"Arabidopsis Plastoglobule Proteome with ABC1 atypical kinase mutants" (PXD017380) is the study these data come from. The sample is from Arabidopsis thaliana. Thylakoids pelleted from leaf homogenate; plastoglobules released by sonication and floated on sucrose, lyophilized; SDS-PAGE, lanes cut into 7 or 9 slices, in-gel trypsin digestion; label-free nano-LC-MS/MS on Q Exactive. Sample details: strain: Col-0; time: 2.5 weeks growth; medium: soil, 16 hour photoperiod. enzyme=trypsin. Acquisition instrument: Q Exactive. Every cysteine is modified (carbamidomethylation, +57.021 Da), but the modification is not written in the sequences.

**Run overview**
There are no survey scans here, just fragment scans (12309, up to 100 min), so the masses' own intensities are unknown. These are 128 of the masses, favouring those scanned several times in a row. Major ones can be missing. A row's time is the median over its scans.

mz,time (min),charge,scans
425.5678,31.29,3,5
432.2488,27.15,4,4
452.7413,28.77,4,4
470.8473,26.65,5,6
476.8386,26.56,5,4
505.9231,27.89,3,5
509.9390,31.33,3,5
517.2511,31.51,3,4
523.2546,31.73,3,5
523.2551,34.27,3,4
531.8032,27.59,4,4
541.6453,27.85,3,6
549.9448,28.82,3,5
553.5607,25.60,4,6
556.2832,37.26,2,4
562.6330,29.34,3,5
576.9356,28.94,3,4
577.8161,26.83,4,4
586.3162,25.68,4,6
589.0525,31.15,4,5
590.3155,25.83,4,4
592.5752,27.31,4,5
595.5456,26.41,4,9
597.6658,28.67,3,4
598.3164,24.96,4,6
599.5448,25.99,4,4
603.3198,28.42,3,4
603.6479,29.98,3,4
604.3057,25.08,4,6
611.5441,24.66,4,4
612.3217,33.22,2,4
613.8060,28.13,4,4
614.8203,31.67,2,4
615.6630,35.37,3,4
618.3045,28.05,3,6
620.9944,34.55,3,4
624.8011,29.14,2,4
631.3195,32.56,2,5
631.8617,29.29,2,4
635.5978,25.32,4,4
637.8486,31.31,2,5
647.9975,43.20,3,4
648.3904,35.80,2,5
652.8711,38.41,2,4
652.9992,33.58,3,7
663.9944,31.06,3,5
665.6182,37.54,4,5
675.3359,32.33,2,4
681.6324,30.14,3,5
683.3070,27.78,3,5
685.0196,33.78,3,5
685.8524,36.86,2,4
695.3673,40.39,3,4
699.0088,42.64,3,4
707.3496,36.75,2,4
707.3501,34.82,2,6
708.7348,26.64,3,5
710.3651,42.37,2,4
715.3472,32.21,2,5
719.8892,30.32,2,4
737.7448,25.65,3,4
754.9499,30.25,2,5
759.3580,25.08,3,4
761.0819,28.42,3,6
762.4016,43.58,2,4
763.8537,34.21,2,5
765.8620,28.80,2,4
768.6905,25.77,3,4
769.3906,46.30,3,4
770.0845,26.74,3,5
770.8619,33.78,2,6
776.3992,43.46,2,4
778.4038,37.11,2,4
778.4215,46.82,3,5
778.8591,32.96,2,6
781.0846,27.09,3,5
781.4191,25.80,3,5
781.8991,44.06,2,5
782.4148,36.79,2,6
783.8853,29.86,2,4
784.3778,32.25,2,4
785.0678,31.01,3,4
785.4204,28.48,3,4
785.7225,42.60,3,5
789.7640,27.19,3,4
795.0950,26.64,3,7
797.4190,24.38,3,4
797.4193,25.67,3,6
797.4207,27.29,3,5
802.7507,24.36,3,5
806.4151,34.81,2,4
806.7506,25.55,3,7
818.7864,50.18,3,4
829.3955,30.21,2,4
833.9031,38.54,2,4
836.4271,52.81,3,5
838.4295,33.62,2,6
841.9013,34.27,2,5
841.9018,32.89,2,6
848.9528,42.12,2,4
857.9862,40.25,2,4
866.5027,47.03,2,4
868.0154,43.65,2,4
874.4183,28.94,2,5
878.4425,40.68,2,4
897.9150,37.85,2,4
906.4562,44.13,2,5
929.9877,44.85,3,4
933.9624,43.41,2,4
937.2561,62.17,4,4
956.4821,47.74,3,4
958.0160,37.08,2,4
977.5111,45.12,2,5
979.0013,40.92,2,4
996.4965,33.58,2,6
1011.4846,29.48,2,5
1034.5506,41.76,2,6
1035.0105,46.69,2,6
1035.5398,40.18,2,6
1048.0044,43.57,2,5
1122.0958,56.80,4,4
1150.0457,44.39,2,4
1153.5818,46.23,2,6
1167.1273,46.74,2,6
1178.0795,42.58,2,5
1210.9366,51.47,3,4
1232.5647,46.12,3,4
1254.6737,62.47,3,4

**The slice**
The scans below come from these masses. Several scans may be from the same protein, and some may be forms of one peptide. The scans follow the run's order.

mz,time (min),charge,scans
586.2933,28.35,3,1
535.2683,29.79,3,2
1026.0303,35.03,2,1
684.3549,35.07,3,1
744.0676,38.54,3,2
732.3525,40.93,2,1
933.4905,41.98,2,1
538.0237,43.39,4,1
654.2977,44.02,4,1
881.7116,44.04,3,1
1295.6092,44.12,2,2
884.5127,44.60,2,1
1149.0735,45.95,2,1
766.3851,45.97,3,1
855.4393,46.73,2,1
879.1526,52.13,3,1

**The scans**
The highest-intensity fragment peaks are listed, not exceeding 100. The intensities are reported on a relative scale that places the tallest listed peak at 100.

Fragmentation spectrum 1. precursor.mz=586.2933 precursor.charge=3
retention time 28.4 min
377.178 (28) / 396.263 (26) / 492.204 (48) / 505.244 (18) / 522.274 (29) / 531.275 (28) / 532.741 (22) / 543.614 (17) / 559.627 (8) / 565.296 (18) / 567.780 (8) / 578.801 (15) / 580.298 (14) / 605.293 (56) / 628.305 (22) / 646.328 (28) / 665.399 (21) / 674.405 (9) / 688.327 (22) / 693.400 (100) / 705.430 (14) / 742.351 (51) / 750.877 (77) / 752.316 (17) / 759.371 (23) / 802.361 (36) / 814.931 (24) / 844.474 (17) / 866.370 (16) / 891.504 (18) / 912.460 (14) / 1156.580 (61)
Fragment matches: 377.18 is y3, 492.20 is y4, 605.29 is y5, 752.32 is y6, 866.37 is y7, 532.74 is y9++, 396.26 is b4, 693.40 is b7, 891.50 is b9, 688.33 is y6-CH4SO, 567.78 is b11-H2O++, 665.40 is a7, 580.30 is prec-H2O+++
Best match: KPGLPEAPTNM(ox)LDDSR
Confidence: 90%

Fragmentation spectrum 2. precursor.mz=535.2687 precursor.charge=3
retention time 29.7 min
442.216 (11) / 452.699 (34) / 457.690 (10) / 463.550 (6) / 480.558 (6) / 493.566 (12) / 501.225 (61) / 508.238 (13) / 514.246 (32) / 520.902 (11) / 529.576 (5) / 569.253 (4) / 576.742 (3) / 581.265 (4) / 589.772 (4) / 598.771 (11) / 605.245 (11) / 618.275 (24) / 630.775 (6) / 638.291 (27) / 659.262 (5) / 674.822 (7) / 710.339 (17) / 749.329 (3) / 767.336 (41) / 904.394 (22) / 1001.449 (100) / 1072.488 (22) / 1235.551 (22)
Fragment matches: 581.27 is y5, 638.29 is y6, 767.34 is y7, 904.39 is y8, 452.70 is y8++, 1001.45 is y9, 501.23 is y9++, 1072.49 is y10, 1235.55 is y11, 618.28 is y11++, 674.82 is y12++, 710.34 is y13++, 749.33 is y7-H2O
Best match: AIAIYAPHEGGYEGR
Confidence: 99%

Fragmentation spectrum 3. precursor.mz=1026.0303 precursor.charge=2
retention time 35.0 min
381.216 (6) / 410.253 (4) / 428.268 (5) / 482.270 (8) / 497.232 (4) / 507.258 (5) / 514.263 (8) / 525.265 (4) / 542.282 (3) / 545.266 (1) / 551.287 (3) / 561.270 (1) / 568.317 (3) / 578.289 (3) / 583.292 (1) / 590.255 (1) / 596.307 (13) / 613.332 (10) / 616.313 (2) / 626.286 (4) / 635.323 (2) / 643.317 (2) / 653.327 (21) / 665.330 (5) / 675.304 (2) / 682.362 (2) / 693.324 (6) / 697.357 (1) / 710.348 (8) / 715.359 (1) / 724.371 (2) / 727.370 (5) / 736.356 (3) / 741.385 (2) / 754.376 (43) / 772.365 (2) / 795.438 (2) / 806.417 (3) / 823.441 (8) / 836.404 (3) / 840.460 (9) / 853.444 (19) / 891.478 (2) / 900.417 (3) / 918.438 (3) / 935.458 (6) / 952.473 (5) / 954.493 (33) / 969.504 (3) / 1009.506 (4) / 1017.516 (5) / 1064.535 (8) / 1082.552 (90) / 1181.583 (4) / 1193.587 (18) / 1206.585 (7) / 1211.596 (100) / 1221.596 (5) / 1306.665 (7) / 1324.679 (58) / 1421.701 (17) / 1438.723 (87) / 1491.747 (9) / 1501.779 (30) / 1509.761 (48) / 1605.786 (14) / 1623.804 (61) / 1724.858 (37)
Fragment matches: 381.22 is y3, 596.31 is y5, 653.33 is y6, 754.38 is y7, 853.44 is y8, 954.49 is y9, 1082.55 is y11, 1211.60 is y12, 1324.68 is y13, 1438.72 is y14, 1509.76 is y15, 1623.80 is y16, 1724.86 is y17, 613.33 is b6, 727.37 is b7, 840.46 is b8, 969.50 is b9, 635.32 is y6-H2O, 1064.54 is y11-H2O, 1193.59 is y12-H2O, 1306.67 is y13-H2O, 1421.70 is y14-NH3, 1491.75 is y15-H2O, 1605.79 is y16-H2O, 525.27 is b5-NH3, 710.35 is b7-NH3, 823.44 is b8-NH3, 952.47 is b9-NH3, 1009.51 is b10-NH3, 1181.58 is b12-NH3, 1017.52 is prec-NH3++
Best match: VNLTNANLEGATVTGNTSFK
Confidence: 99%

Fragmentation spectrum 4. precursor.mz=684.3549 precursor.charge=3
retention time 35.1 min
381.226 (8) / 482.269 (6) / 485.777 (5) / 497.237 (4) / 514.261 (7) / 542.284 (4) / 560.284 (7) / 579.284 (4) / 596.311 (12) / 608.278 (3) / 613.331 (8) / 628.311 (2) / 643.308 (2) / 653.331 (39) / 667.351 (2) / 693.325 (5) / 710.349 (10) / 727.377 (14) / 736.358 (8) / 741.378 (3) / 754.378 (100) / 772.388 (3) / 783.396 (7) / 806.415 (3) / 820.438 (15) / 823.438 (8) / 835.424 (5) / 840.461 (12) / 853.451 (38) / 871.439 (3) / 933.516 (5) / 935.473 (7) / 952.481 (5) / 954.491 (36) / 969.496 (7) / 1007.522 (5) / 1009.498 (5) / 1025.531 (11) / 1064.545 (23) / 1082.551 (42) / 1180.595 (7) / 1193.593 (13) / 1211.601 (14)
Same neutral mass as scan 3, in a different charge state and at about the same time. Shared peaks include scan 3's b9, y5, y6, y7, y8, y9, y11 and y12.
Fragment matches: 482.27 is y4, 596.31 is y5, 653.33 is y6, 754.38 is y7, 853.45 is y8, 954.49 is y9, 1025.53 is y10, 1082.55 is y11, 1211.60 is y12, 542.28 is b5, 613.33 is b6, 727.38 is b7, 840.46 is b8, 969.50 is b9, 579.28 is y5-NH3, 736.36 is y7-H2O, 835.42 is y8-H2O, 1007.52 is y10-H2O, 1064.55 is y11-H2O, 1193.59 is y12-H2O, 710.35 is b7-NH3, 823.44 is b8-NH3, 952.48 is b9-NH3, 1009.50 is b10-NH3, 1180.60 is b12-H2O
Best match: VNLTNANLEGATVTGNTSFK
Confidence: 99%

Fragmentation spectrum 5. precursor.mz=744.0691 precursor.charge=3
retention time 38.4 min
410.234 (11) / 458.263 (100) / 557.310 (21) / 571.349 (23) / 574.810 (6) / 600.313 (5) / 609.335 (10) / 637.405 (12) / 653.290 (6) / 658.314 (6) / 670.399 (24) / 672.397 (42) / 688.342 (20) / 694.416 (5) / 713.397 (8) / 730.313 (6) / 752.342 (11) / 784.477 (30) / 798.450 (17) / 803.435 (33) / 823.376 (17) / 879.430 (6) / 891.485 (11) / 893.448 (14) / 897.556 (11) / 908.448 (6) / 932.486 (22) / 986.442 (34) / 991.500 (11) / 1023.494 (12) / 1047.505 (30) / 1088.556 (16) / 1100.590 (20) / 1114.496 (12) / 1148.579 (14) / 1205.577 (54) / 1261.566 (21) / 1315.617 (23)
Fragment matches: 458.26 is y4, 571.35 is y5, 672.40 is y6, 803.44 is y7, 932.49 is y8, 1047.51 is y9, 1205.58 is y11, 637.41 is b6, 784.48 is b7, 897.56 is b8, 1315.62 is y12-H2O, 658.31 is y12-H2O++, 557.31 is int. PALQF, 670.40 is int. PALQFI
Best match: VKPALQFIQGTDEMTIPDVK
Confidence: 99%

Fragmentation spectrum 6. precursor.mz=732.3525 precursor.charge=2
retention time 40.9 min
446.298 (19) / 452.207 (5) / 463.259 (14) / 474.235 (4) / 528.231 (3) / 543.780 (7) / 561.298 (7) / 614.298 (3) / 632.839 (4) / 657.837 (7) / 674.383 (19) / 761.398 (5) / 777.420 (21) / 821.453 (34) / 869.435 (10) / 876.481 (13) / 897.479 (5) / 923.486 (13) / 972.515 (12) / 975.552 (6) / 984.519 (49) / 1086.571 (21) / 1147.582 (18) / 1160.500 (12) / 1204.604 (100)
Fragment matches: 561.30 is y5, 674.38 is y6, 821.45 is y7, 984.52 is y8, 1147.58 is y9, 1204.60 is y10, 657.84 is y11-H2O++
Best match: MQGYYFLDISAR
Confidence: 90%

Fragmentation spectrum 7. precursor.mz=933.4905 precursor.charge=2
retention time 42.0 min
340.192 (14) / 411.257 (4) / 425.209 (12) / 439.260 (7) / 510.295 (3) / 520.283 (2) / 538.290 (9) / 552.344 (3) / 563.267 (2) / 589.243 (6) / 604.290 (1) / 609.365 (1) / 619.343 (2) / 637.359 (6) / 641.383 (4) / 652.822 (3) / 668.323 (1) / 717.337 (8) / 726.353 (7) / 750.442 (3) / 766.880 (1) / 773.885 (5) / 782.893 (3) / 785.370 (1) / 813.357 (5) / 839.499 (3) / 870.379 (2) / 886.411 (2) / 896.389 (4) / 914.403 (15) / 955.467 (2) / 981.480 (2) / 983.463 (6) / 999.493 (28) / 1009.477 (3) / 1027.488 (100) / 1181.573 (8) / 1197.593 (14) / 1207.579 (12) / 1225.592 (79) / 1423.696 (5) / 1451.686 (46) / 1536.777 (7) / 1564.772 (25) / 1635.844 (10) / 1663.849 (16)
Fragment matches: 641.38 is y6, 839.50 is y8, 563.27 is b4, 813.36 is b6, 914.40 is b7, 1027.49 is b8, 1225.59 is b10, 1451.69 is b12, 726.35 is b12++, 1564.77 is b13, 782.89 is b13++, 1663.85 is b14, 896.39 is b7-H2O, 1009.48 is b8-H2O, 1207.58 is b10-H2O, 604.29 is b10-H2O++, 652.82 is b11-H2O++, 717.34 is b12-H2O++, 773.89 is b13-H2O++, 886.41 is a7, 999.49 is a8, 1197.59 is a10, 1423.70 is a12, 1536.78 is a13, 1635.84 is a14, 425.21 is int. PTPE, 439.26 is int. PELV, 538.29 is int. PTPEL, 552.34 is int. PELVL, 637.36 is int. PTPELV
Best match: RENYSYTLPTPELVLA
Confidence: 99%

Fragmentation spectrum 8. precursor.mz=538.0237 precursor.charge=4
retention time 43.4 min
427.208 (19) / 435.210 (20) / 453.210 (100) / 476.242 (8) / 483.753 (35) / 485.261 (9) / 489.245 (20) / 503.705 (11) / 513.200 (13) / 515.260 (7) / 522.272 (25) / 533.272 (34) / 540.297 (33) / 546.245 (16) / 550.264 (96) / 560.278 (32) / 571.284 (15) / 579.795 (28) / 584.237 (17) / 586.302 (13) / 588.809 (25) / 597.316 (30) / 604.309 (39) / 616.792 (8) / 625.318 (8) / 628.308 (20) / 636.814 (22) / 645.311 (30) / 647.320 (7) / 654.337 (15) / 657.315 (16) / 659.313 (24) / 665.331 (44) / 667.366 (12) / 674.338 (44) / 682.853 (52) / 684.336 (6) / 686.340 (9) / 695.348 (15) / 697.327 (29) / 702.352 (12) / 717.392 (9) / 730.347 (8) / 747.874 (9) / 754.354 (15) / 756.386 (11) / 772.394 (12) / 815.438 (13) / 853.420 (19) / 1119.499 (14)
Fragment matches: nothing assigned
Best match: no confident match

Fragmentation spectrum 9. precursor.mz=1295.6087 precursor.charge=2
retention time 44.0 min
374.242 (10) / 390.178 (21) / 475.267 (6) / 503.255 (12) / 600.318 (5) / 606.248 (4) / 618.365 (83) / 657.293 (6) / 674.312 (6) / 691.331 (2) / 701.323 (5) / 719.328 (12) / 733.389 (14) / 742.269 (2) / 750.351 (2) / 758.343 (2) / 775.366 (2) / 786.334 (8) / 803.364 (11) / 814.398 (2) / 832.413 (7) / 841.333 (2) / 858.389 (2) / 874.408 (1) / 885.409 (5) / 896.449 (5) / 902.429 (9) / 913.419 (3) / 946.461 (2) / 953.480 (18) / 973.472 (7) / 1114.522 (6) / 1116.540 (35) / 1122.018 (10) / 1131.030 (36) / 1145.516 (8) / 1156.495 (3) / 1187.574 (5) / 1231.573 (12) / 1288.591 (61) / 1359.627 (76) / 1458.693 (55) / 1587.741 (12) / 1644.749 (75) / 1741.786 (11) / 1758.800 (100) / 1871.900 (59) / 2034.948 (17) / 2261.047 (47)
Fragment matches: 374.24 is y4, 618.37 is y6, 733.39 is y7, 896.45 is y8, 953.48 is y9, 1116.54 is y10, 1288.59 is y12, 1458.69 is y14, 1587.74 is y15, 1644.75 is y16, 1758.80 is y17, 1871.90 is y18, 2034.95 is y19, 2261.05 is y21, 1131.03 is y21++, 1187.57 is y22++, 719.33 is b6, 832.41 is b7, 946.46 is b8, 1231.57 is b11, 1359.63 is b13, 1741.79 is y17-NH3, 1122.02 is y21-H2O++, 701.32 is b6-H2O, 814.40 is b7-H2O, 1114.52 is b10-H2O, 691.33 is a6, 503.26 is int. IPEY
Best match: SEIPEYLNGEVAGDYGYDPFGLGK
Confidence: 99%

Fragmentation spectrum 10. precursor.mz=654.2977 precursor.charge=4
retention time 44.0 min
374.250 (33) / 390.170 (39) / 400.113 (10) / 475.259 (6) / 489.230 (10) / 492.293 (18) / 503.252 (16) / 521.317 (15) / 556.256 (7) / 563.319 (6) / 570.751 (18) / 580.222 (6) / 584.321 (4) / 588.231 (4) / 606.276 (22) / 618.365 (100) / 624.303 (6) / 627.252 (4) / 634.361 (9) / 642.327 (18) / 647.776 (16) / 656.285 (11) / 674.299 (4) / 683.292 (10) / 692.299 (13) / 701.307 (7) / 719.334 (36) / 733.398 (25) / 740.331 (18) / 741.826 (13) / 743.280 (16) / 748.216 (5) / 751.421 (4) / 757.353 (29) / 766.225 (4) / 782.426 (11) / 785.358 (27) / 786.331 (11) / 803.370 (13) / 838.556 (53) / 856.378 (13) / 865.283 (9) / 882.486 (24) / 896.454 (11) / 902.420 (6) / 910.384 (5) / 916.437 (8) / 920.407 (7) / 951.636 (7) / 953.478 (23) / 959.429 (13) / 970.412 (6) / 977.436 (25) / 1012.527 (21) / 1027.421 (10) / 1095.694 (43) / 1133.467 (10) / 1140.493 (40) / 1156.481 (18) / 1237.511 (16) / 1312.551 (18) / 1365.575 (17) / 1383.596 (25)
Fragment matches: 521.32 is y5, 618.37 is y6, 757.35 is y7, 920.41 is y8, 977.44 is y9, 489.23 is y9++, 1140.49 is y10, 570.75 is y10++, 1312.55 is y12, 1383.60 is y13, 692.30 is y13++, 741.83 is y14++, 556.26 is b5, 719.33 is b6, 740.33 is y7-NH3, 902.42 is y8-H2O, 959.43 is y9-H2O, 1237.51 is y11-H2O, 647.78 is y12-H2O++, 1365.58 is y13-H2O, 683.29 is y13-H2O++, 701.31 is b6-H2O, 390.17 is int. PEY, 400.11 is int. YD(al)P, 503.25 is int. IPEY
Best match: SEIPEYLNGEVAGDYGYDPFGLGK + an aluminium ion in place of three protons (+23.958 Da) (site open)
Confidence: 40%
Other contenders: something unlisted (confidence 60%)

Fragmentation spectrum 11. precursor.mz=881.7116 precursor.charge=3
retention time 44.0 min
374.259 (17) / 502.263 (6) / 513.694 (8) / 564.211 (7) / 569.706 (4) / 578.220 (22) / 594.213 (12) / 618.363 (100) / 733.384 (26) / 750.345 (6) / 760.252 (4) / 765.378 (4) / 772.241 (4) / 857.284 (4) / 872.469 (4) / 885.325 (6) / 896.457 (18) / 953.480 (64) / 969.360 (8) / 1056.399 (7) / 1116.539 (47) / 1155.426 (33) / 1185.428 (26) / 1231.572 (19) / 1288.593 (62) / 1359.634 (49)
Against scan 9, the neutral mass is about 52.91 Da heavier. The peaks in common include scan 9's y6, y7, y8, y9, y10 and y12. Moved by the same mass: scan 9's b6 to 772.24, b7 to 885.33.
Fragment matches: 618.36 is y6, 733.38 is y7, 896.46 is y8, 953.48 is y9, 1116.54 is y10, 1231.57 is y11, 1288.59 is y12, 1359.63 is y13, 772.24 is b6, 885.33 is b7, 1056.40 is b9, 1185.43 is b10
Best match: SEIPEYLNGEVAGDYGYDPFGLGK with an iron(III) ion in place of three protons (+52.911 Da) (unlocalised)
Confidence: 90%

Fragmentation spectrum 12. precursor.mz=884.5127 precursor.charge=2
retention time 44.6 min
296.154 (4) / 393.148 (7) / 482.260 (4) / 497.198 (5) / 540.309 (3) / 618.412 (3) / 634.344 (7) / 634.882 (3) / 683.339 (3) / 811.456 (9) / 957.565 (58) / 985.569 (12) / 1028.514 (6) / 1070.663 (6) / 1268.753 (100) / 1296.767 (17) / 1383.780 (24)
Fragment matches: 634.34 is y6, 957.57 is y9, 1268.75 is y12, 634.88 is y12++, 1383.78 is y13, 811.46 is b8, 482.26 is b5-H2O, 540.31 is int. PLLTD
Best match: GLLTDPTLPLLTDSALK
Confidence: 90%

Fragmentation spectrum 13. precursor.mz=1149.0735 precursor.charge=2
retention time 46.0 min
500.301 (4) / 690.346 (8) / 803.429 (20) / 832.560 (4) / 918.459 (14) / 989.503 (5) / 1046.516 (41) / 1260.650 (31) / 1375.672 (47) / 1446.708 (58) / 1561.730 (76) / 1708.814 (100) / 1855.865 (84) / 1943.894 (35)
Fragment matches: 690.35 is y6, 803.43 is y7, 918.46 is y8, 989.50 is y9, 1046.52 is y10, 1260.65 is y12, 1375.67 is y13, 1446.71 is y14, 1561.73 is y15, 1708.81 is y16, 1855.87 is y17
Best match: LLGASFFDADLTGADLSEADLR
Confidence: 99%

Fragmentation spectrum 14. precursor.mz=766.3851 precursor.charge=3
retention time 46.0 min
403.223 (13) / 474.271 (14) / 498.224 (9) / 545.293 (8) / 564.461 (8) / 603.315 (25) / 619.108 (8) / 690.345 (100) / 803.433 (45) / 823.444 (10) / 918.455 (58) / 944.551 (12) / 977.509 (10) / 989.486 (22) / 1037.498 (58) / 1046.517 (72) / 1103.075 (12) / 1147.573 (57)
Same neutral mass as scan 13, at another charge and at about the same time. Recurring here: scan 13's y6, y7, y8, y9 and y10.
Fragment matches: 403.22 is y3, 474.27 is y4, 603.32 is y5, 690.35 is y6, 803.43 is y7, 918.46 is y8, 989.49 is y9, 1046.52 is y10, 1147.57 is y11, 1037.50 is b10
Best match: LLGASFFDADLTGADLSEADLR
Confidence: 90%

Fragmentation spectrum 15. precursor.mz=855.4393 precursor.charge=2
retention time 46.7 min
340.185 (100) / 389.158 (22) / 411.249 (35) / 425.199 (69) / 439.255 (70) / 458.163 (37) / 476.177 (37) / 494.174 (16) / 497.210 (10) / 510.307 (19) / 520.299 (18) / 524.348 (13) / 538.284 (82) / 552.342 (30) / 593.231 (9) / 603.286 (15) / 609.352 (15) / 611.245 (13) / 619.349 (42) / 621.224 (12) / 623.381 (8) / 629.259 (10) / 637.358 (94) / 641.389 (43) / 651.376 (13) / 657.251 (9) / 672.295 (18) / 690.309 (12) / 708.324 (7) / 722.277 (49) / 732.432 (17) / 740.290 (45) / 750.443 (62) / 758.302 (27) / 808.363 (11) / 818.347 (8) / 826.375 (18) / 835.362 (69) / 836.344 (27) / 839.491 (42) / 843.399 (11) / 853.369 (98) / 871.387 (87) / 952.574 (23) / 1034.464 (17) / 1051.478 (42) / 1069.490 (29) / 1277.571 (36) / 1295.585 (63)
Compared with scan 7, the neutral mass is about 156.10 Da lighter. The peaks in common include that scan's y6 and y8. Shifted by that mass: that scan's b6 to 657.25 (b5 here), b7 to 758.30 (b6 here), b8 to 871.39 (b7 here), b10 to 1069.49 (b9 here), b12 to 1295.59 (b11 here).
Fragment matches: 641.39 is y6, 839.49 is y8, 952.57 is y9, 657.25 is b5, 758.30 is b6, 871.39 is b7, 1069.49 is b9, 1295.59 is b11, 623.38 is y6-H2O, 476.18 is b4-H2O, 740.29 is b6-H2O, 853.37 is b7-H2O, 1051.48 is b9-H2O, 1277.57 is b11-H2O, 629.26 is a5, 439.26 is int. PELV, 552.34 is int. PELVL, 637.36 is int. PTPELV
Best match: ENYSYTLPTPELVLA
Confidence: 90%

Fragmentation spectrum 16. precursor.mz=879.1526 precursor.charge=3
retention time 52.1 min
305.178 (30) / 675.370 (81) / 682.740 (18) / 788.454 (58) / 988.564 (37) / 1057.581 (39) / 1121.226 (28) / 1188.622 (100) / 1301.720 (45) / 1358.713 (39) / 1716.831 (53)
Fragment matches: 305.18 is y3, 675.37 is y7, 788.45 is y8, 988.56 is y10, 1057.58 is b10, 1188.62 is b11, 1301.72 is b12, 1358.71 is b13
Best match: ANELFVGRVAMIGFAASLLGEALTGK
Confidence: 90%

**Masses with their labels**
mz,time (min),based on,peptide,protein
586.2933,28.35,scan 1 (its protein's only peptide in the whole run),KPGLPEAPTNM(ox)LDDSR,Transmembrane protein (A0A178VDT3) (rests on one peptide)
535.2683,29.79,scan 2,AIAIYAPHEGGYEGR,ndhN
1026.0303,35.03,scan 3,VNLTNANLEGATVTGNTSFK,At2g44920
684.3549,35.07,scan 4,VNLTNANLEGATVTGNTSFK,At2g44920
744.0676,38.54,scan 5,VKPALQFIQGTDEMTIPDVK,PSB28
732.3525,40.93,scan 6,MQGYYFLDISAR,ndhN
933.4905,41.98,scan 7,RENYSYTLPTPELVLA,RPL27
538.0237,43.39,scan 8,unassigned,-
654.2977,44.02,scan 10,SEIPEYLNGEVAGDYGYDPFGLGK with an aluminium ion in place of three protons (+23.958 Da) (unlocalised) (only a guess),"LHCB5, if the peptide is right"
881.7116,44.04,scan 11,SEIPEYLNGEVAGDYGYDPFGLGK + an iron(III) ion in place of three protons (+52.911 Da) (site open),LHCB5
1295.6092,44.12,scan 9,SEIPEYLNGEVAGDYGYDPFGLGK,LHCB5
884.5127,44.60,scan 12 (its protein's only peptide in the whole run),GLLTDPTLPLLTDSALK,HP30-1 (rests on one peptide)
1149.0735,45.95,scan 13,LLGASFFDADLTGADLSEADLR,At2g44920
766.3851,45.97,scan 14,LLGASFFDADLTGADLSEADLR,At2g44920
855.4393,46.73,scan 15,ENYSYTLPTPELVLA,RPL27
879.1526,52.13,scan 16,ANELFVGRVAMIGFAASLLGEALTGK,PSBS

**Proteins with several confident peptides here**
- Scans 2 and 6: 2 peptides of NAD(P)H-quinone oxidoreductase subunit N, chloroplastic (ndhN, Q9LVM2). These scans cover residues 74-88 and 95-106 of its 209 residues.
- Scans 3, 4, 13 and 14: 2 peptides of Thylakoid lumenal 15 kDa protein 1, chloroplastic (At2g44920, O22160). These scans cover residues 128-149 and 161-180 of its 224 residues.
- Scans 7 and 15: 2 peptides of Large ribosomal subunit protein bL27c (RPL27, Q9FLN4). These scans cover residues 170-185 of its 198 residues.